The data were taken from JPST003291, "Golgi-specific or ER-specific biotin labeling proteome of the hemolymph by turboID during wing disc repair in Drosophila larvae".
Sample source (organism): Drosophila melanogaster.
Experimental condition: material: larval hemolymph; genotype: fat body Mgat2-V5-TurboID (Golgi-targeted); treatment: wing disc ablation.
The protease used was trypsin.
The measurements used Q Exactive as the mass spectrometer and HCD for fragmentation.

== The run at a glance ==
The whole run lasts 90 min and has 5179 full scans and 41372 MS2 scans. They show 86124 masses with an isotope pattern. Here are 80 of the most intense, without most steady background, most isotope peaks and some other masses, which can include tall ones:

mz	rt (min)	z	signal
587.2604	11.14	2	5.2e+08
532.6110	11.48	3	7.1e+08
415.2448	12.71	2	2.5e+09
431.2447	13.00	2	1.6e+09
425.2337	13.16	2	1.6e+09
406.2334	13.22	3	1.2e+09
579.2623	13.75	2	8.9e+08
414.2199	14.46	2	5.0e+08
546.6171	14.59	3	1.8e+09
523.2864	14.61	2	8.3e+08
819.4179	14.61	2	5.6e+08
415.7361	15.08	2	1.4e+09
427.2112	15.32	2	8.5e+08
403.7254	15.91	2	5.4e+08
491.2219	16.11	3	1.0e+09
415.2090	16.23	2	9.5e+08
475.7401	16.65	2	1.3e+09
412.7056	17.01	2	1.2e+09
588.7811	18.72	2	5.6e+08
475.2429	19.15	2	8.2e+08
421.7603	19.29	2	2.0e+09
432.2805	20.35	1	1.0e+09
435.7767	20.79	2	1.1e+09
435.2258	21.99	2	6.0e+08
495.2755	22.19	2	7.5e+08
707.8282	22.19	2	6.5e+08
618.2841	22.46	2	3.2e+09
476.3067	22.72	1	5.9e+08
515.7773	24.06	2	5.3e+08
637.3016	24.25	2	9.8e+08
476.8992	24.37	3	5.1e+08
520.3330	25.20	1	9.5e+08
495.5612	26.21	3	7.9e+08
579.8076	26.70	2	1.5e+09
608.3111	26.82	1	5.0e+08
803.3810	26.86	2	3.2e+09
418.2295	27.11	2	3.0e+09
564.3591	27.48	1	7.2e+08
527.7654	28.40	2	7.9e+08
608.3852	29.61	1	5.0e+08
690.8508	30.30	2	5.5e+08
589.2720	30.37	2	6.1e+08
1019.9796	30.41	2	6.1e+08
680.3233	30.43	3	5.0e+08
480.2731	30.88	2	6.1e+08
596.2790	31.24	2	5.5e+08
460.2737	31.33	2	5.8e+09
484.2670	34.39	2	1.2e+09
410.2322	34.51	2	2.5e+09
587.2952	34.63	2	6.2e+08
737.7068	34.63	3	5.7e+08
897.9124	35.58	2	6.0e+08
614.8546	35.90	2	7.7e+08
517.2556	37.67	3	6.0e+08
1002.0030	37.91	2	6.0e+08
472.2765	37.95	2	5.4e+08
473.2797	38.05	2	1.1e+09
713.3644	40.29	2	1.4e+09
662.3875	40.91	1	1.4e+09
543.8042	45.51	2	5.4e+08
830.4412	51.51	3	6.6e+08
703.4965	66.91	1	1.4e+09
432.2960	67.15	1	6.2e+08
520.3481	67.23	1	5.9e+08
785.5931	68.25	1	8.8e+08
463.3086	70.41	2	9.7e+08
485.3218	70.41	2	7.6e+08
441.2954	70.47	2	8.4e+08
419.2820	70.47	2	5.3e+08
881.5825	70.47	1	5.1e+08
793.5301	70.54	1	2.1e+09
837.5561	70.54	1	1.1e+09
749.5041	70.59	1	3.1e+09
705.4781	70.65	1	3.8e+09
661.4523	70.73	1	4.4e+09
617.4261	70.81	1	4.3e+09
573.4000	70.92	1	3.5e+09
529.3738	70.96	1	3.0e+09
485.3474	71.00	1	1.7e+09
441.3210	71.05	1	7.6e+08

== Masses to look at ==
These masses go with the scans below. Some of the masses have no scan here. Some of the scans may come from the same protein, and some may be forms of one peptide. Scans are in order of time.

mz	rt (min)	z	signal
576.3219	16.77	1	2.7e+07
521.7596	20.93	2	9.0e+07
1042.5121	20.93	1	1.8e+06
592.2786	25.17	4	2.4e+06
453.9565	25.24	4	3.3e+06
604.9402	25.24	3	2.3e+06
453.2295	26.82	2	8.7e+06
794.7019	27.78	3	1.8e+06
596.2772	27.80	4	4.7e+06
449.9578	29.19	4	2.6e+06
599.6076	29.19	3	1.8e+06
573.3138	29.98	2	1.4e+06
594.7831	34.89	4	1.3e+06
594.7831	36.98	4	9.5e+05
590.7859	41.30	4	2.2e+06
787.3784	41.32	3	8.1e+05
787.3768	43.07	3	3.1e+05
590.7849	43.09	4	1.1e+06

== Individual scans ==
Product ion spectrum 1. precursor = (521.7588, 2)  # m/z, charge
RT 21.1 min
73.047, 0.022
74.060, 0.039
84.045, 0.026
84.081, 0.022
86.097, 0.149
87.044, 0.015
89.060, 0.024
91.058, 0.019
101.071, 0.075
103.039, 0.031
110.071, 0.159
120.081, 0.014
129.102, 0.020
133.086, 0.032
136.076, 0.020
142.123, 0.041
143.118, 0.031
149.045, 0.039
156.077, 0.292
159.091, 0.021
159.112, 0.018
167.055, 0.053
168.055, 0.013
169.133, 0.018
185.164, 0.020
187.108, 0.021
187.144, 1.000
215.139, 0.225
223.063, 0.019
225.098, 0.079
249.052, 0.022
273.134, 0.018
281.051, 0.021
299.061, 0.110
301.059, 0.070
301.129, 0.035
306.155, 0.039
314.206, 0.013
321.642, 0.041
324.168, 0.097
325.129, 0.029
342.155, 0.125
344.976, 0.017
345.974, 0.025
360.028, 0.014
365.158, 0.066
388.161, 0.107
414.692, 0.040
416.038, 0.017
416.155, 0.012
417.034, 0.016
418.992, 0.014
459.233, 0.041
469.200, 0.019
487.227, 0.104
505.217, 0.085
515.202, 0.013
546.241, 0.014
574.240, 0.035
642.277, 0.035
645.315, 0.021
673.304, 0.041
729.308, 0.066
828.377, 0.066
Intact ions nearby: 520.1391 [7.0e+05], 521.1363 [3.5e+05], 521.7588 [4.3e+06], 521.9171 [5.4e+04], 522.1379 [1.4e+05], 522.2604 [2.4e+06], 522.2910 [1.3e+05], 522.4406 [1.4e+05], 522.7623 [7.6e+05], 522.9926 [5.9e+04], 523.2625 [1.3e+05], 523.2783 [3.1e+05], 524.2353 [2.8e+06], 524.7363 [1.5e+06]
Fragment assignments:
187.144: a2
156.077: y1
215.139: b2
110.071: immonium H
86.097: immonium L/I
342.155: y2
388.161: SHY internal
487.227: VSHY internal
324.168: VSH internal
505.217: y3
225.098: SH internal
365.158: y5 2+
729.308: y5
828.377: y6
321.642: y4 2+
414.692: y6 2+
74.060: a1
306.155: VSH-H2O internal
642.277: y4
301.129: HY internal
574.240: SHYW internal
159.091: immonium W
187.108: VS internal
136.076: immonium Y
273.134: HY-CO internal
159.112: VS-CO internal
314.206: b3
Putative IDs:
- TIVSHYWH - high, 99%
From: Larval serum protein 2 (Lsp2, Q24388)

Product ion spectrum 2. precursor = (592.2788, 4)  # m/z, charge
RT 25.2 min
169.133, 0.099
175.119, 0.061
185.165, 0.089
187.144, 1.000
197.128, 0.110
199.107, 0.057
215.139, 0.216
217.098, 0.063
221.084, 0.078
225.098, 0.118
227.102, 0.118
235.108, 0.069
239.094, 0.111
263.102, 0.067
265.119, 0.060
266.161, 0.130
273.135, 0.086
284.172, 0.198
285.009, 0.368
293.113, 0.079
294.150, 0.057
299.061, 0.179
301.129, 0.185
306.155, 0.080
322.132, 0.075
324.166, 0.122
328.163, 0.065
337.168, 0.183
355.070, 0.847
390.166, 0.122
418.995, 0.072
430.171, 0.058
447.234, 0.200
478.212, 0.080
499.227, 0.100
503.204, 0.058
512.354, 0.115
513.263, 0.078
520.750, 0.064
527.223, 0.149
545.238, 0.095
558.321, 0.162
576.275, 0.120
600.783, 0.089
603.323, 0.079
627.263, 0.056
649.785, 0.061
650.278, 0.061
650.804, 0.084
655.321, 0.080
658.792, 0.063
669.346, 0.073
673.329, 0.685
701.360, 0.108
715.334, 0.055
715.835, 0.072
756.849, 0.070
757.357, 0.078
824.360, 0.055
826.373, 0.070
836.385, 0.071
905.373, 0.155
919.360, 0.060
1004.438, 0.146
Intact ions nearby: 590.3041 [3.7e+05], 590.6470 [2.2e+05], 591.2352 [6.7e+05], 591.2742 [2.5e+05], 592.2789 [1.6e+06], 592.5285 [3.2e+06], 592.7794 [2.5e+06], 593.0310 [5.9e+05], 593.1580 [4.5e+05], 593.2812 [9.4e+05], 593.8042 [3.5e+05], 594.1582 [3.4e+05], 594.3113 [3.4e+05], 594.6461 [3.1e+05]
Fragment assignments:
187.144: a2
673.329: y5
215.139: b2
447.234: y3
284.172: y2
337.168: y5 2+
527.223: PEYH internal
266.161: y2-H2O
324.166: VSH internal
390.166: LM(ox)E internal
576.275: y4
197.128: b2-H2O
701.360: b6
650.804: b10 2+
655.321: y5-H2O
306.155: VSH-H2O internal
757.357: b12-H2O 2+ M+1
715.835: b11 2+ M+1
836.385: y6
756.849: b12-H2O 2+
328.163: y5-H2O 2+
520.750: b8 2+
430.171: EYH internal
503.204: HYW(ox) internal
715.334: b11 2+
824.360: y12-H2O 2+
Putative IDs:
- TIVSHYW(ox)HLM(ox)ETYPEYHK - medium, 70%
From: Larval serum protein 2 (Lsp2, Q24388), if the peptide is right

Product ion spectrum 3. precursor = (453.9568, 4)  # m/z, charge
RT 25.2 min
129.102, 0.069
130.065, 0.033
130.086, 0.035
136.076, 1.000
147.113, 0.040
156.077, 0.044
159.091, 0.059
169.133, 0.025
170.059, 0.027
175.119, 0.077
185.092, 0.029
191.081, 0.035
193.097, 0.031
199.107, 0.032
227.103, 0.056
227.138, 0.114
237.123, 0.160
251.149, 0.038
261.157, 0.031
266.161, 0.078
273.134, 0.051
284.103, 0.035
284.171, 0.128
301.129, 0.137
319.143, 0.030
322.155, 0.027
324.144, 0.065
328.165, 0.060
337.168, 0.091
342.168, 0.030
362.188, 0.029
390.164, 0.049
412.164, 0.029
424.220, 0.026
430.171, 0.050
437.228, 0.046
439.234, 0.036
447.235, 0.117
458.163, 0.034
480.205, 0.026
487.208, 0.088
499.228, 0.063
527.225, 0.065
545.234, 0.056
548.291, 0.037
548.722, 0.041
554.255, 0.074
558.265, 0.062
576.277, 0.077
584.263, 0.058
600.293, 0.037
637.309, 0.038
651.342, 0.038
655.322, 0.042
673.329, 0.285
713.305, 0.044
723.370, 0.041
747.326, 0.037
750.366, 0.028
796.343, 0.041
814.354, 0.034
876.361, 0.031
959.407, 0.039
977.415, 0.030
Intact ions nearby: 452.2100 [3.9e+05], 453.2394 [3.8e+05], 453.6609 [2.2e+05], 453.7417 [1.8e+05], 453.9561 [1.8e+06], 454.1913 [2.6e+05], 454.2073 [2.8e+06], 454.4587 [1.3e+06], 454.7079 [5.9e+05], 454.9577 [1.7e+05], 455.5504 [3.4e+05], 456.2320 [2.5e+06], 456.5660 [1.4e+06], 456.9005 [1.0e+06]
Fragment assignments:
136.076: immonium Y
673.329: y5
301.129: YH internal
284.171: y2
447.235: y3
337.168: y5 2+
487.208: b3
266.161: y2-H2O
576.277: y4
129.102: y1-H2O
324.144: WH internal
527.225: HLM(ox)E internal
558.265: y4-H2O
328.165: y5-H2O 2+
159.091: immonium W
584.263: WHLM(ox) internal
227.103: PE internal
273.134: YH-CO internal
430.171: EYH internal
390.164: YPE internal
437.228: WHL internal
655.322: y5-H2O
147.113: y1
959.407: b7-H2O
251.149: HL internal
600.293: b4
747.326: b5
130.086: y1-NH3
199.107: PE-CO internal
876.361: b6
977.415: b7
322.155: a2
480.205: b7-H2O 2+
Putative IDs:
- YWHLM(ox)ETYPEYHK - fairly high, 95%
From: Larval serum protein 2 (Lsp2, Q24388)

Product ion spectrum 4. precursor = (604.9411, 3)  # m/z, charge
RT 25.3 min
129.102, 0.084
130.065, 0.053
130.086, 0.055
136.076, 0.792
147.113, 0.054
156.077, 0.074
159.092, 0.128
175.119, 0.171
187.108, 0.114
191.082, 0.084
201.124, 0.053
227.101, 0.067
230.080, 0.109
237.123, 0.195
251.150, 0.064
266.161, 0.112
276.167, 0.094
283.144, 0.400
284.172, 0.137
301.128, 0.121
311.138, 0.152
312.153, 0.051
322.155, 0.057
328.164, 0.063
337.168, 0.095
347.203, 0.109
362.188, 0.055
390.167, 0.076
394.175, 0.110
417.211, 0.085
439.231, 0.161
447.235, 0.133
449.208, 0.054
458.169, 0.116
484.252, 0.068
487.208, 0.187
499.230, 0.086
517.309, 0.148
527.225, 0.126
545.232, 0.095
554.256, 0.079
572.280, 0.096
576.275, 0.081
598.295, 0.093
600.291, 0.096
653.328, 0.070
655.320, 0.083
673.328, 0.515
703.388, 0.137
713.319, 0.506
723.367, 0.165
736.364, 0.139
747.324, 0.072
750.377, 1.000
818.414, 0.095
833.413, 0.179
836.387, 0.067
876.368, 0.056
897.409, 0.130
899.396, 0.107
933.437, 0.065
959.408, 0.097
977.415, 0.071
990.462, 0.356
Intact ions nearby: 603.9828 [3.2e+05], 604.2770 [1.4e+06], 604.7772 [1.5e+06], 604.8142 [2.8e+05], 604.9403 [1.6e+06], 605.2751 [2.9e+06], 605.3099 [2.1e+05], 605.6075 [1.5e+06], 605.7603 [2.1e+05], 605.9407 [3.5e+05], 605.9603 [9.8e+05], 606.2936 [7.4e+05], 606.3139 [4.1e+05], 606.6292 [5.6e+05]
Same neutral mass as scan 3, at another charge and at about the same time. The peaks in common include scan 3's b6, b7, y1, y2, y3, y4, y5 and y5 2+.
Fragment assignments:
136.076: immonium Y
673.328: y5
487.208: b3
284.172: y2
447.235: y3
159.092: immonium W
527.225: HLM(ox)E internal
266.161: y2-H2O
959.408: b7-H2O
600.291: b4
337.168: y5 2+
129.102: y1-H2O
655.320: y5-H2O
576.275: y4
390.167: LM(ox)E internal
747.324: b5
977.415: b7
836.387: y6
328.164: y5-H2O 2+
322.155: a2
876.368: b6
130.086: y1-NH3
147.113: y1
Putative IDs:
- YWHLM(ox)ETYPEYHK - high, 99%
From: Larval serum protein 2 (Lsp2, Q24388)

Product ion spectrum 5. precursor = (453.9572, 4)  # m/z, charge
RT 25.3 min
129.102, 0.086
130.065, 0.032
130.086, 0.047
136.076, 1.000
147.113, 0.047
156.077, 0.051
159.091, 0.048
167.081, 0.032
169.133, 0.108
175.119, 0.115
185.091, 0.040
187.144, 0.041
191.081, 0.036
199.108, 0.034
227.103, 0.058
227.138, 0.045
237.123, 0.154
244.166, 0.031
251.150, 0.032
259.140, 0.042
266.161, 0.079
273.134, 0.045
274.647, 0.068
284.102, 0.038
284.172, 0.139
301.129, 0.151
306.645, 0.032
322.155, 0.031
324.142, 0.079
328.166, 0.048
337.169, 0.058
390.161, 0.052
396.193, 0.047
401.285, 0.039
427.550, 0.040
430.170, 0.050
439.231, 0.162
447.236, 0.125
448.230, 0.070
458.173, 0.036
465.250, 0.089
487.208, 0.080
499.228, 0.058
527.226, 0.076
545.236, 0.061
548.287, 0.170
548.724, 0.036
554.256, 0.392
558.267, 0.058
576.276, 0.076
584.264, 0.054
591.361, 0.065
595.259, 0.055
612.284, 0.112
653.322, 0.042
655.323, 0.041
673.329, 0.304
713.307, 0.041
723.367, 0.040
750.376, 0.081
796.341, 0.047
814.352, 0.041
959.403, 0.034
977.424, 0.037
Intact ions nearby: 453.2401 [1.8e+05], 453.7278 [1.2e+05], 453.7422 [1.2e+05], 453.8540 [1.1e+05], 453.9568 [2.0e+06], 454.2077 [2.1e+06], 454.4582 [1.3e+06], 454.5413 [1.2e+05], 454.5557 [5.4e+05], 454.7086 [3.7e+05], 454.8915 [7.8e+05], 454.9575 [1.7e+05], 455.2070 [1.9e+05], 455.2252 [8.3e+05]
Same precursor as scan 3 and at about the same time. Recurring here: scan 3's b3, b7, y1, y2, y3, y4, y5 and y5 2+.
Fragment assignments:
136.076: immonium Y
673.329: y5
284.172: y2
447.236: y3
129.102: y1-H2O
487.208: b3
266.161: y2-H2O
527.226: HLM(ox)E internal
576.276: y4
337.169: y5 2+
558.267: y4-H2O
584.264: WHLM(ox) internal
430.170: EYH internal
159.091: immonium W
328.166: y5-H2O 2+
130.086: y1-NH3
147.113: y1
655.323: y5-H2O
977.424: b7
959.403: b7-H2O
322.155: a2
Putative IDs:
- YWHLM(ox)ETYPEYHK - high, 98%
From: Larval serum protein 2 (Lsp2, Q24388)

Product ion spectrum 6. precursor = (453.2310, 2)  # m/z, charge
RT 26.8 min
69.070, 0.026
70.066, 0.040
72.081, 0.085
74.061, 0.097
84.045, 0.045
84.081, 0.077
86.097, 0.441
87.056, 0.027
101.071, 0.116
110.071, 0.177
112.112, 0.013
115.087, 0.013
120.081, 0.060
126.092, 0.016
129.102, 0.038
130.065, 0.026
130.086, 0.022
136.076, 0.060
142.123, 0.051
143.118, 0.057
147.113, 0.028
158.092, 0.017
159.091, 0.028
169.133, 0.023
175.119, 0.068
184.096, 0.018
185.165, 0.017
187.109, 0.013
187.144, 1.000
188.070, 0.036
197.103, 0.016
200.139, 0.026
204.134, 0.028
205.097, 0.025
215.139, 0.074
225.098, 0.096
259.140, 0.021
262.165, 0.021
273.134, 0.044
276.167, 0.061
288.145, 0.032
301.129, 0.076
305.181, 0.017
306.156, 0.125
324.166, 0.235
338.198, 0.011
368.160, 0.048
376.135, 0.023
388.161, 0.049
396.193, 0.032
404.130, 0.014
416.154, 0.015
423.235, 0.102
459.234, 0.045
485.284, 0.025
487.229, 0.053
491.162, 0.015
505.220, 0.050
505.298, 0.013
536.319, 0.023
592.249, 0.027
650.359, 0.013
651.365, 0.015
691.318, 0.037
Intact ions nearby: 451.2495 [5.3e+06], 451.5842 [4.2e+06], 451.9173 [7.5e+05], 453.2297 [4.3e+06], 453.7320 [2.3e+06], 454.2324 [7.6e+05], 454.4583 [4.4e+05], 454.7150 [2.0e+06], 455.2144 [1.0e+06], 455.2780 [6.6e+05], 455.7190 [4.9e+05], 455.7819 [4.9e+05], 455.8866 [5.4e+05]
Against scan 1, this peptide measures about 137.06 Da lighter. Recurring here: scan 1's b2. Shifted by that mass: scan 1's y2 to 205.097 (y1 here), y3 to 368.160 (y2 here), y4 to 505.220 (y3 here), y5 to 592.249 (y4 here), y6 to 691.318 (y5 here).
Fragment assignments:
187.144: a2
86.097: immonium L/I
324.166: VSH internal
110.071: immonium H
306.156: VSH-H2O internal
74.061: a1
225.098: SH internal
72.081: immonium V
301.129: HY internal
215.139: b2
136.076: immonium Y
487.229: VSHY internal
505.220: y3
388.161: SHY internal
368.160: y2
273.134: HY-CO internal
691.318: y5
159.091: immonium W
592.249: y4
205.097: y1
197.103: SH-CO internal
187.109: VS internal
Putative IDs:
- TIVSHYW - medium, 70%
From: Larval serum protein 2 (Lsp2, Q24388), if the peptide is right

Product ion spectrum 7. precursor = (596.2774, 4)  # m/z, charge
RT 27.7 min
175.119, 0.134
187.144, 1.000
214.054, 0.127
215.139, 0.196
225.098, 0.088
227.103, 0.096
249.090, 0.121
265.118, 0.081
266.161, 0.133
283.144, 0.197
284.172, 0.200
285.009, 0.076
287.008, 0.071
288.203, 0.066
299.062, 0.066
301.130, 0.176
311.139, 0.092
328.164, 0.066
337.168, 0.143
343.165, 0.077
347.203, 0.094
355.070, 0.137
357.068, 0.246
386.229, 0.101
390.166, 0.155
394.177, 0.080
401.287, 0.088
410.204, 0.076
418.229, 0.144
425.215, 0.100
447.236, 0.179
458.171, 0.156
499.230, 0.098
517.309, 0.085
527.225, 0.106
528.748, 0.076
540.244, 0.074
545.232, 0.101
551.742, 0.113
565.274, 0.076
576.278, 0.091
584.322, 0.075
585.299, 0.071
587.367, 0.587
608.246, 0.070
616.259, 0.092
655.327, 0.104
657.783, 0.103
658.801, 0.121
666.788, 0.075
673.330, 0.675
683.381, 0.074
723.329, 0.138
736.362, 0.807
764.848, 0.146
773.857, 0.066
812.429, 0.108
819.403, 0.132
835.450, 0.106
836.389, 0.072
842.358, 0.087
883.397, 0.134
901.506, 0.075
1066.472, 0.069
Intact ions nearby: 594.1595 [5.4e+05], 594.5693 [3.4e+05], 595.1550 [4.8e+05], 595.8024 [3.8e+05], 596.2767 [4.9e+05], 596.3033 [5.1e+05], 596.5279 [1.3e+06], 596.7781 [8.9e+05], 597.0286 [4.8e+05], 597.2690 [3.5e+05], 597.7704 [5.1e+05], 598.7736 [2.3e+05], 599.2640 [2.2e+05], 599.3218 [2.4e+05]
Relative to scan 4, this peptide measures about 569.28 Da heavier. Recurring here: that scan's y2, y3, y4, y5, y5 2+ and y6.
Fragment assignments:
187.144: a2
673.330: y5
284.172: y2
215.139: b2
447.236: y3
390.166: LM(ox)E internal
764.848: b12-H2O 2+
337.168: y5 2+
723.329: b11 2+
266.161: y2-H2O
658.801: b10 2+
527.225: HLM(ox)E internal
655.327: y5-H2O
616.259: W(diox)HLM(ox) internal
576.278: y4
528.748: b8 2+
836.389: y6
1066.472: y8
773.857: b12 2+
328.164: y5-H2O 2+
Putative IDs:
- TIVSHYW(diox)HLM(ox)ETYPEYHK - medium, 80%
From: Larval serum protein 2 (Lsp2, Q24388), if the peptide is right

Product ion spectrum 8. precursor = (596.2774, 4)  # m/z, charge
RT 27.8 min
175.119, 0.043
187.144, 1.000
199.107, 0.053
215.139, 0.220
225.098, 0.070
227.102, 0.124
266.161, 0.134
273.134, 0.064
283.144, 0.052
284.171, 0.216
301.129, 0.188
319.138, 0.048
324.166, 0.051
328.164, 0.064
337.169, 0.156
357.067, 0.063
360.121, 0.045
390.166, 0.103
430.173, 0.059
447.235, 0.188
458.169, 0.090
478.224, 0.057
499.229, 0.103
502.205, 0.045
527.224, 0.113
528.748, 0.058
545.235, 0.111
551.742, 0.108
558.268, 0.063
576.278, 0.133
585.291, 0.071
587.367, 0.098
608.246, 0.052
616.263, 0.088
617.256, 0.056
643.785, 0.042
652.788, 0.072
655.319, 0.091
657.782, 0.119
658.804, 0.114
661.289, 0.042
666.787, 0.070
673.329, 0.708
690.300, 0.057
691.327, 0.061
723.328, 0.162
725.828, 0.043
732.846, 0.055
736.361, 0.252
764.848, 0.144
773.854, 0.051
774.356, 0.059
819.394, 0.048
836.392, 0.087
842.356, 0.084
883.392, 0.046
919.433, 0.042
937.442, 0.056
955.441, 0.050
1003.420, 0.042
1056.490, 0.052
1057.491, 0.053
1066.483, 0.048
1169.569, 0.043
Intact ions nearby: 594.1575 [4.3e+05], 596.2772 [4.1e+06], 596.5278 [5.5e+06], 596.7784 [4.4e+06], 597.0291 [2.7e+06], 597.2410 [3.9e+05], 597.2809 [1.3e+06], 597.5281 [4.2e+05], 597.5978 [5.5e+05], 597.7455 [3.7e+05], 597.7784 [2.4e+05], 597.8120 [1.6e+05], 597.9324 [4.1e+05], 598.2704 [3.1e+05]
Compared with scan 4, the neutral mass is about 569.28 Da heavier. Shared peaks include scan 4's y2, y3, y4, y5, y5 2+ and y6. Moved by the same mass: scan 4's b3 to 1056.490 (b8 here), b4 to 1169.569 (b9 here).
Fragment assignments:
187.144: a2
673.329: y5
215.139: b2
284.171: y2
301.129: HY internal
447.235: y3
723.328: b11 2+
337.169: y5 2+
764.848: b12-H2O 2+
266.161: y2-H2O
576.278: y4
227.102: PE internal
658.804: b10 2+
527.224: HLM(ox)E internal
390.166: LM(ox)E internal
655.319: y5-H2O
836.392: y6
585.291: b9 2+
225.098: SH internal
328.164: y5-H2O 2+
273.134: HY-CO internal
558.268: y4-H2O
430.173: EYH internal
774.356: b12 2+ M+1
528.748: b8 2+
690.300: y15 3+
937.442: y7
1057.491: b8 M+1
199.107: PE-CO internal
1056.490: b8
773.854: b12 2+
324.166: VSH internal
1066.483: y8
1169.569: b9
661.289: y14 3+
919.433: b7
Putative IDs:
- TIVSHYW(diox)HLM(ox)ETYPEYHK - medium, 80%
From: Larval serum protein 2 (Lsp2, Q24388), if the peptide is right

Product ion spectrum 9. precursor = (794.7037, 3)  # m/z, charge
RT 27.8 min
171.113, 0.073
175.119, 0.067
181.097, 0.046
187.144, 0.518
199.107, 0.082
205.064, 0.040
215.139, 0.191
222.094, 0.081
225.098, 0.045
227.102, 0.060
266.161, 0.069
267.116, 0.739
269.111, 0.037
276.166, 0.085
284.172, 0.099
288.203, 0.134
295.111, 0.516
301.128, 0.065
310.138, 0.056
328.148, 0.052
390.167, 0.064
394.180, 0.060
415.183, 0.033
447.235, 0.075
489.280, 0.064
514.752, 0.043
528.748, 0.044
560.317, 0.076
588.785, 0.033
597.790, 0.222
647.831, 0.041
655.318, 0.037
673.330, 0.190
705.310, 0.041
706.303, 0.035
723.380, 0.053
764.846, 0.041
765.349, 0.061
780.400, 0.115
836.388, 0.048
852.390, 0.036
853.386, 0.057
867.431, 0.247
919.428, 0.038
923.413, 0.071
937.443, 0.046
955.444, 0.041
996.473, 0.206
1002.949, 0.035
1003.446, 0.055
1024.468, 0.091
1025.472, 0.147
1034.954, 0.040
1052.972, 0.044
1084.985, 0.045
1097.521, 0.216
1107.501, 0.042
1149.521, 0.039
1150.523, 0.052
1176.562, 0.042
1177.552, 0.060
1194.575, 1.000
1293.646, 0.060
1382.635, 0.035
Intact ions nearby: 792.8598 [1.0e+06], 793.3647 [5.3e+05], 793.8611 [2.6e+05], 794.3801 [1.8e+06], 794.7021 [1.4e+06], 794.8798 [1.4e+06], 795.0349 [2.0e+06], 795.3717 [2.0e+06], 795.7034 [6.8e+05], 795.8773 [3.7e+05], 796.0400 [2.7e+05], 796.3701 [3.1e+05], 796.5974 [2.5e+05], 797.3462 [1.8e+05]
Relative to scan 4, this peptide measures about 569.29 Da heavier. Shared peaks include that scan's y2, y3, y5 and y6.
Fragment assignments:
187.144: a2
215.139: b2
673.330: y5
284.172: y2
447.235: y3
266.161: y2-H2O
765.349: b12-H2O 2+ M+1
1003.446: y15-CH4SO 2+ M+1
1150.523: y9-CH4SO M+1
836.388: y6
937.443: y7
528.748: b8 2+
764.846: b12-H2O 2+
1034.954: y15 2+
1149.521: y9-CH4SO
919.428: b7
655.318: y5-H2O
1002.949: y15-CH4SO 2+
Putative IDs:
- TIVSHYW(diox)HLM(ox)ETYPEYHK - medium, 70%
From: Larval serum protein 2 (Lsp2, Q24388), if the peptide is right

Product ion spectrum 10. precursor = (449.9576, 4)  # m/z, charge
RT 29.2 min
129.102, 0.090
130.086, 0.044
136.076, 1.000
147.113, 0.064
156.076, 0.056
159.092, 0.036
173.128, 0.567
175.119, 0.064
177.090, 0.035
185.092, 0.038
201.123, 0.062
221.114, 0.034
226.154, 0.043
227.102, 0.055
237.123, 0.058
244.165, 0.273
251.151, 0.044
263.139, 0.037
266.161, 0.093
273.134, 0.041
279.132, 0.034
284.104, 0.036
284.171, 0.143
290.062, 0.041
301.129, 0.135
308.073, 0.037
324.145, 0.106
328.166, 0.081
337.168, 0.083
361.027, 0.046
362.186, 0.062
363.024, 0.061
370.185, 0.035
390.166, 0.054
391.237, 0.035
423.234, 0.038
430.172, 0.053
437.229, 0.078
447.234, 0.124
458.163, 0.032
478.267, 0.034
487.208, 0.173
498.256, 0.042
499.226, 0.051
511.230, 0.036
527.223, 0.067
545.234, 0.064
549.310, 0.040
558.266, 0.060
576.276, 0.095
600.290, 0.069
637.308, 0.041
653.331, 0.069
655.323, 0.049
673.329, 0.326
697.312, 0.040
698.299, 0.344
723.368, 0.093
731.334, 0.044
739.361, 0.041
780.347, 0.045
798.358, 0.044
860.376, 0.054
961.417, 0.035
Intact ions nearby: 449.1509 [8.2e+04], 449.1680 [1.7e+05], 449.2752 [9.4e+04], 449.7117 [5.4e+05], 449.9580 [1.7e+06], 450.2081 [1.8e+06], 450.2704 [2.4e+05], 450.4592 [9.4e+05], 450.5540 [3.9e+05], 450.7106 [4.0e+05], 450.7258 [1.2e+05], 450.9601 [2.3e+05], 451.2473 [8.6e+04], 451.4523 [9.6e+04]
Compared with scan 3, this peptide measures about 16.00 Da lighter. Recurring here: that scan's b3, b4, y1, y2, y3, y4, y5 and y5 2+. Moved by the same mass: that scan's b5 to 731.334, b6 to 860.376, b7 to 961.417.
Fragment assignments:
136.076: immonium Y
673.329: y5
487.208: b3
284.171: y2
301.129: YH internal
447.234: y3
324.145: WH internal
576.276: y4
266.161: y2-H2O
129.102: y1-H2O
337.168: y5 2+
328.166: y5-H2O 2+
437.229: WHL internal
600.290: b4
527.223: PEYH internal
147.113: y1
558.266: y4-H2O
227.102: PE internal
390.166: YPE internal
860.376: b6
430.172: EYH internal
655.323: y5-H2O
251.151: HL internal
130.086: y1-NH3
731.334: b5
273.134: YH-CO internal
511.230: HLME internal
159.092: immonium W
961.417: b7
Putative IDs:
- YWHLMETYPEYHK - high, 98%
From: Larval serum protein 2 (Lsp2, Q24388)

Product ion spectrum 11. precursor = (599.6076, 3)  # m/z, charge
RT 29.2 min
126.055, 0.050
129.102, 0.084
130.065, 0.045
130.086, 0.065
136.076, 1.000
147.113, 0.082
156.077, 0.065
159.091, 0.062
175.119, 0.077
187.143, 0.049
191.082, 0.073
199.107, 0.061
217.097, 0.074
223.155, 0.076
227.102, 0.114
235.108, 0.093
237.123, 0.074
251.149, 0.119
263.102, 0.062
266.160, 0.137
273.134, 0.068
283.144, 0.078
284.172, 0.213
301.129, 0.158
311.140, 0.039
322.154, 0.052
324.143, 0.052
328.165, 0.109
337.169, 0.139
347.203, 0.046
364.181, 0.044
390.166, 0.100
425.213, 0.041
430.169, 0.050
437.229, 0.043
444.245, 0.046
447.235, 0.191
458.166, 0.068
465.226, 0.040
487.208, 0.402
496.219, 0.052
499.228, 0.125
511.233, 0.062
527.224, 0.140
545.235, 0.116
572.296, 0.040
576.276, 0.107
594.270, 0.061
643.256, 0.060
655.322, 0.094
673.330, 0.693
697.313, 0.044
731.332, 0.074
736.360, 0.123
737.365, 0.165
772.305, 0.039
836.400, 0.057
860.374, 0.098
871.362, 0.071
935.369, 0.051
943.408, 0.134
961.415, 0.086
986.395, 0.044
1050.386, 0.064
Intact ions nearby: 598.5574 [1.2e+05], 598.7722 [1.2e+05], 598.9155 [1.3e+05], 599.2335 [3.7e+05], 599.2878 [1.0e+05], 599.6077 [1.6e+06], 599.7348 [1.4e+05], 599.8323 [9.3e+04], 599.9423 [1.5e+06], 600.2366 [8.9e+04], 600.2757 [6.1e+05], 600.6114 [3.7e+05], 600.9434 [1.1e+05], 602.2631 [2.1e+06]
The same neutral mass as scan 10, at another charge and at about the same time. Recurring here: that scan's b6, b7, y1, y2, y3, y4, y5 and y5 2+.
Fragment assignments:
136.076: immonium Y
673.330: y5
487.208: b3
284.172: y2
447.235: y3
301.129: YH internal
527.224: PEYH internal
337.169: y5 2+
266.160: y2-H2O
943.408: b7-H2O
251.149: HL internal
227.102: PE internal
328.165: y5-H2O 2+
576.276: y4
390.166: YPE internal
860.374: b6
655.322: y5-H2O
961.415: b7
129.102: y1-H2O
147.113: y1
223.155: HL-CO internal
731.332: b5
273.134: YH-CO internal
130.086: y1-NH3
511.233: HLME internal
159.091: immonium W
199.107: PE-CO internal
836.400: y6
322.154: a2
324.143: WH internal
430.169: EYH internal
437.229: WHL internal
Putative IDs:
- YWHLMETYPEYHK - high, 98%
From: Larval serum protein 2 (Lsp2, Q24388)

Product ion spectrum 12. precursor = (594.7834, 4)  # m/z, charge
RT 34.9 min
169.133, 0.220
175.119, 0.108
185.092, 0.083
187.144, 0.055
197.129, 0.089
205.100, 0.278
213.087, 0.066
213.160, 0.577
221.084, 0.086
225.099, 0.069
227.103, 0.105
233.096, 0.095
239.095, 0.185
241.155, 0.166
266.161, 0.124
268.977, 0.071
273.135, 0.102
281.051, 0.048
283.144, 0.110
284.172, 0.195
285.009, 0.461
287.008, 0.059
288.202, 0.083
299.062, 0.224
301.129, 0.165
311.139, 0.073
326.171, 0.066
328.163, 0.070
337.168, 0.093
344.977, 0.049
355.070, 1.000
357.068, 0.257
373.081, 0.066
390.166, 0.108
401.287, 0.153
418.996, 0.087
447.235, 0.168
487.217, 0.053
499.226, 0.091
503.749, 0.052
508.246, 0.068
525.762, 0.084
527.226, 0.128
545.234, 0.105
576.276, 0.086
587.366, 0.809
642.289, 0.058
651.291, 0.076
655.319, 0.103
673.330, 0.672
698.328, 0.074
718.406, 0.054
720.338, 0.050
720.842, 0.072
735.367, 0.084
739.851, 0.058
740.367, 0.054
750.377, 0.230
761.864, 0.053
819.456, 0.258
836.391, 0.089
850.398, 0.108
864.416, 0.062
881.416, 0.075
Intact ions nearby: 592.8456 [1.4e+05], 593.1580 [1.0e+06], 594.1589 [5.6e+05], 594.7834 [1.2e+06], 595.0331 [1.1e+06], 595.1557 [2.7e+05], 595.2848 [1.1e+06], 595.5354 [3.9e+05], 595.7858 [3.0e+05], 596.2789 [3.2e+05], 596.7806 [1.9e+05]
Fragment assignments:
673.330: y5
213.160: a2
284.172: y2
447.235: y3
241.155: b2
527.226: HLM(ox)E internal
266.161: y2-H2O
390.166: LM(ox)E internal
655.319: y5-H2O
337.168: y5 2+
836.391: y6
576.276: y4
525.762: b8 2+
698.328: b16 3+
720.842: b11 2+ M+1
328.163: y5-H2O 2+
761.864: b12-H2O 2+
720.338: b11 2+
Putative IDs:
- (+26)-TIVSHYWHLM(ox)ETYPEYHK - very low, 35%
From: Larval serum protein 2 (Lsp2, Q24388), if the peptide is right

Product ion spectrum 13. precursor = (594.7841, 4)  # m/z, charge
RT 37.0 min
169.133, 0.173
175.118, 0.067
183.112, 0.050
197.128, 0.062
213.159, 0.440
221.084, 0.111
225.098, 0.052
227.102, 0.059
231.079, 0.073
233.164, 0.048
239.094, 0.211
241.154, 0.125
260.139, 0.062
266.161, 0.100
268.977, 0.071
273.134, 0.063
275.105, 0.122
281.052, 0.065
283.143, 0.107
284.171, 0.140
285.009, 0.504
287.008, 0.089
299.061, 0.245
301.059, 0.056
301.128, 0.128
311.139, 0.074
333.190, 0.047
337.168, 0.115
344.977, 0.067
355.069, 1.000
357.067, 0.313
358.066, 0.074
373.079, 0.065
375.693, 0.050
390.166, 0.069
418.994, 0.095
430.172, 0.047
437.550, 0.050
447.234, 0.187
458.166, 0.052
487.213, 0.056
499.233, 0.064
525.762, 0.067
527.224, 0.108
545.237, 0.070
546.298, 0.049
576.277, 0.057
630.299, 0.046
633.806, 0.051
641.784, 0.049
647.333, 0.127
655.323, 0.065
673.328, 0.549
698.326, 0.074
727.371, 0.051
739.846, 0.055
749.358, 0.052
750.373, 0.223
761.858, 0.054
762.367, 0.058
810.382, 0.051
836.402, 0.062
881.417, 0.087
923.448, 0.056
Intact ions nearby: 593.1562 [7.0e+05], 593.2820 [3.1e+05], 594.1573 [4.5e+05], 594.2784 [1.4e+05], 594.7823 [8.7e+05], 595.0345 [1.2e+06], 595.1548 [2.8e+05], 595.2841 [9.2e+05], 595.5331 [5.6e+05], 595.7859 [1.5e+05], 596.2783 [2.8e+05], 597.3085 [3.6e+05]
Against scan 4, the neutral mass is about 563.31 Da heavier. The peaks in common include scan 4's y2, y3, y4, y5, y5 2+ and y6.
Fragment assignments:
673.328: y5
213.159: a2
447.234: y3
284.171: y2
241.154: b2
337.168: y5 2+
527.224: HLM(ox)E internal
266.161: y2-H2O
698.326: b16 3+
390.166: LM(ox)E internal
525.762: b8 2+
655.323: y5-H2O
836.402: y6
576.277: y4
761.858: b12-H2O 2+
727.371: b6
437.550: b10 3+
546.298: b5-H2O
430.172: EYH internal
Putative IDs:
- (+26)-TIVSHYWHLM(ox)ETYPEYHK - medium, 80%
From: Larval serum protein 2 (Lsp2, Q24388), if the peptide is right

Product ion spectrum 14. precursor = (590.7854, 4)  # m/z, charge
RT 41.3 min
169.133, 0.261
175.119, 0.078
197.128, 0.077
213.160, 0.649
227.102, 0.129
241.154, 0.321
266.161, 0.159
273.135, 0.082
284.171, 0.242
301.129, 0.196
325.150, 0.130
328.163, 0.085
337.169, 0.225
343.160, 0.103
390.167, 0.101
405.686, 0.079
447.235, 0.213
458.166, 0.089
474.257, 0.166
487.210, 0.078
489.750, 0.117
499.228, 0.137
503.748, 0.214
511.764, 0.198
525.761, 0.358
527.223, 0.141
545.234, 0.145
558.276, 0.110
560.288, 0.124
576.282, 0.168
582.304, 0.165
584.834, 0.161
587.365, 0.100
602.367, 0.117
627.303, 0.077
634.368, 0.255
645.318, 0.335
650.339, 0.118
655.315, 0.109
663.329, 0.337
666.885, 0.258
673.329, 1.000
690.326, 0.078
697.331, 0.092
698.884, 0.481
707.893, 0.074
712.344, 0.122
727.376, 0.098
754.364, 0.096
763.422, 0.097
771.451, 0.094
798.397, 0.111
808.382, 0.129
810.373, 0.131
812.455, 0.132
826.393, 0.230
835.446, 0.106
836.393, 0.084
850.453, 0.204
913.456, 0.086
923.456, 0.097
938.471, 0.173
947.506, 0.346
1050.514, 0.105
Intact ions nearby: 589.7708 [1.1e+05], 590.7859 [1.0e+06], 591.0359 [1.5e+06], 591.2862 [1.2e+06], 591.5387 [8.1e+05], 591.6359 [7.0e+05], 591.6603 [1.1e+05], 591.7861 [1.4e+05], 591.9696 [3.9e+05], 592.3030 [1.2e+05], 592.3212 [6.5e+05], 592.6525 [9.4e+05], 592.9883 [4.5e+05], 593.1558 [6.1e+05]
Against scan 10, this peptide measures about 563.31 Da heavier. Shared peaks include that scan's y2, y3, y4, y5 and y5 2+. Shifted by that mass: scan 10's b3 to 1050.514 (b8 here).
Fragment assignments:
673.329: y5
213.160: a2
525.761: b8 2+
241.154: b2
284.171: y2
337.169: y5 2+
447.235: y3
576.282: y4
582.304: b9 2+
266.161: y2-H2O
527.223: PEYH internal
712.344: b11 2+
655.315: y5-H2O
1050.514: b8
390.167: YPE internal
727.376: b6
913.456: b7
328.163: y5-H2O 2+
836.393: y6
487.210: HYW internal
Putative IDs:
- (+26)-TIVSHYWHLMETYPEYHK - fairly high, 85%
From: Larval serum protein 2 (Lsp2, Q24388)

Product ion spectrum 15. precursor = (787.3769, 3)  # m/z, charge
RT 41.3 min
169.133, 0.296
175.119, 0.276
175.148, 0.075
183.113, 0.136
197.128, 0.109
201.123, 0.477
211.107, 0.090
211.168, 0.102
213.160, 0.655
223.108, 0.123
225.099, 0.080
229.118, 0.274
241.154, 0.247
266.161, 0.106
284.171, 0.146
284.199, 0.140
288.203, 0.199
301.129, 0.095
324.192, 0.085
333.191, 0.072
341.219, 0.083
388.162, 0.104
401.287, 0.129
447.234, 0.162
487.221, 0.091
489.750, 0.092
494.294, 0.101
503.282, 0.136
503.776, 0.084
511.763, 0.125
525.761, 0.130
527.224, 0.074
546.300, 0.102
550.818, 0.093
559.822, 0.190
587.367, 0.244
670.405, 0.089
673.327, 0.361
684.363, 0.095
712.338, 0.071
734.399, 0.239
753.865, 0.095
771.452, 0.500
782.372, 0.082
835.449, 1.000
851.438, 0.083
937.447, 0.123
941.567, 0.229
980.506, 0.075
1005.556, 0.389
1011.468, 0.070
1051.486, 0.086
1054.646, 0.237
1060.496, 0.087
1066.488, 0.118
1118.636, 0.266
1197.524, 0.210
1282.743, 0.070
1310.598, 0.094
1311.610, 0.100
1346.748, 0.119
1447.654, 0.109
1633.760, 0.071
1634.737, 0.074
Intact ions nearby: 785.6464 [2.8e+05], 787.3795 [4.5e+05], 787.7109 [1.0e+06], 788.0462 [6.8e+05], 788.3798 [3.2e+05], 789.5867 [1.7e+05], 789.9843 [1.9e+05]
The same neutral mass as scan 14, in a different charge state and at about the same time. The peaks in common include scan 14's b2, b8 2+, b11 2+, y2, y3 and y5.
Fragment assignments:
213.160: a2
673.327: y5
241.154: b2
1197.524: y9
447.234: y3
284.171: y2
525.761: b8 2+
937.447: y7
1066.488: y8
1447.654: y11
266.161: y2-H2O
388.162: SHY internal
546.300: b5-H2O
1311.610: y10 M+1
753.865: b12-H2O 2+
1310.598: y10
1060.496: y16 2+
1051.486: y16-H2O 2+
527.224: PEYH internal
712.338: b11 2+
1633.760: y12
Putative IDs:
- (+26)-TIVSHYWHLMETYPEYHK - medium, 75%
From: Larval serum protein 2 (Lsp2, Q24388), if the peptide is right

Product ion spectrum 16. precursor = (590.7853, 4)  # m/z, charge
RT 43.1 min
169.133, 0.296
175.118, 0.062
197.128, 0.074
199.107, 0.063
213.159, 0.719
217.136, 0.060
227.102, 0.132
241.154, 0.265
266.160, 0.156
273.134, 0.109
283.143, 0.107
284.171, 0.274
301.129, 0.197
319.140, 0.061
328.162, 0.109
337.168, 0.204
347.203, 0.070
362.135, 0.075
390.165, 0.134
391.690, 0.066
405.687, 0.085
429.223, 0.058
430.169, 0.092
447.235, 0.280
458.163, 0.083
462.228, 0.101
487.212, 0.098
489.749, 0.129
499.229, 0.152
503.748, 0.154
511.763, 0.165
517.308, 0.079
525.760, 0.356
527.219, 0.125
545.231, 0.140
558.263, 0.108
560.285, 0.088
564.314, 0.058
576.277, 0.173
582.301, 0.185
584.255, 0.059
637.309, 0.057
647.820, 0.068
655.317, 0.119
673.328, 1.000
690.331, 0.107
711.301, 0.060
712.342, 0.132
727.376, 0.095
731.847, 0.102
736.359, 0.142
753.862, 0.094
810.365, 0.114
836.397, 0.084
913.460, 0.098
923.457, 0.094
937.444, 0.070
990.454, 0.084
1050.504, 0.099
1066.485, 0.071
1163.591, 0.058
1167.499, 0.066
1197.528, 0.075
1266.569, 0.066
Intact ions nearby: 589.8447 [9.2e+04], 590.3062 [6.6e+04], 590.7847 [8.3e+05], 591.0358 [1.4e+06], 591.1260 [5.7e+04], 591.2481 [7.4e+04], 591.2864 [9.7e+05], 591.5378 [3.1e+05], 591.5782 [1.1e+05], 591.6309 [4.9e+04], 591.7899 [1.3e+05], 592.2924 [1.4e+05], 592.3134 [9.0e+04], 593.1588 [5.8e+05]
Same precursor as scan 14, but 2 min later. The peaks in common include scan 14's b9 2+, b11 2+, y2, y3, y4, y5, y5 2+ and y6.
Fragment assignments:
673.328: y5
213.159: a2
525.760: b8 2+
447.235: y3
284.171: y2
241.154: b2
337.168: y5 2+
301.129: HY internal
582.301: b9 2+
576.277: y4
266.160: y2-H2O
390.165: YPE internal
712.342: b11 2+
227.102: PE internal
655.317: y5-H2O
273.134: HY-CO internal
328.162: y5-H2O 2+
558.263: y4-H2O
1050.504: b8
913.460: b7
727.376: b6
753.862: b12-H2O 2+
430.169: EYH internal
836.397: y6
362.135: MET internal
1197.528: y9
1066.485: y8
937.444: y7
647.820: b10 2+
199.107: PE-CO internal
564.314: b5
429.223: y3-H2O
1163.591: b9
Putative IDs:
- (+26)-TIVSHYWHLMETYPEYHK - fairly high, 85%
From: Larval serum protein 2 (Lsp2, Q24388)

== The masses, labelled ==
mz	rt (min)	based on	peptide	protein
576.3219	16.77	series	probably a PEG-type polymer or detergent, in a series with steps of C2H4O	-
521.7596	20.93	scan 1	TIVSHYWH	Lsp2
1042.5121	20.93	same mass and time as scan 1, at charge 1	TIVSHYWH	Lsp2
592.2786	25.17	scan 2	TIVSHYW(ox)HLM(ox)ETYPEYHK (uncertain)	Lsp2, if the peptide is right
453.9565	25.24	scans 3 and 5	YWHLM(ox)ETYPEYHK	Lsp2
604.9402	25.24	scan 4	YWHLM(ox)ETYPEYHK	Lsp2
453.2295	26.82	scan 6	TIVSHYW (uncertain)	Lsp2, if the peptide is right
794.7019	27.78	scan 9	TIVSHYW(diox)HLM(ox)ETYPEYHK (uncertain)	Lsp2, if the peptide is right
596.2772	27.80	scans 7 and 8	TIVSHYW(diox)HLM(ox)ETYPEYHK (uncertain)	Lsp2, if the peptide is right
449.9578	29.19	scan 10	YWHLMETYPEYHK	Lsp2
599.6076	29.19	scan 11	YWHLMETYPEYHK	Lsp2
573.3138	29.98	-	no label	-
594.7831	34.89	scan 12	(+26)-TIVSHYWHLM(ox)ETYPEYHK (only a guess)	Lsp2, if the peptide is right
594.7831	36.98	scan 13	(+26)-TIVSHYWHLM(ox)ETYPEYHK (uncertain)	Lsp2, if the peptide is right
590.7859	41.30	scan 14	(+26)-TIVSHYWHLMETYPEYHK	Lsp2
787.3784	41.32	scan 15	(+26)-TIVSHYWHLMETYPEYHK (uncertain)	Lsp2, if the peptide is right
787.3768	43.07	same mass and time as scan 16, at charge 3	(+26)-TIVSHYWHLMETYPEYHK	Lsp2
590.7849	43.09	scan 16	(+26)-TIVSHYWHLMETYPEYHK	Lsp2

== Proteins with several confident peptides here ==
- Scans 1, 3, 4, 5, 10, 11, 14 and 16: 3 peptides of Larval serum protein 2 (Lsp2, Q24388). These scans cover residues 415-432 of its 701 residues. Scans 2, 6, 7, 8, 9, 12, 13 and 15 may belong here too.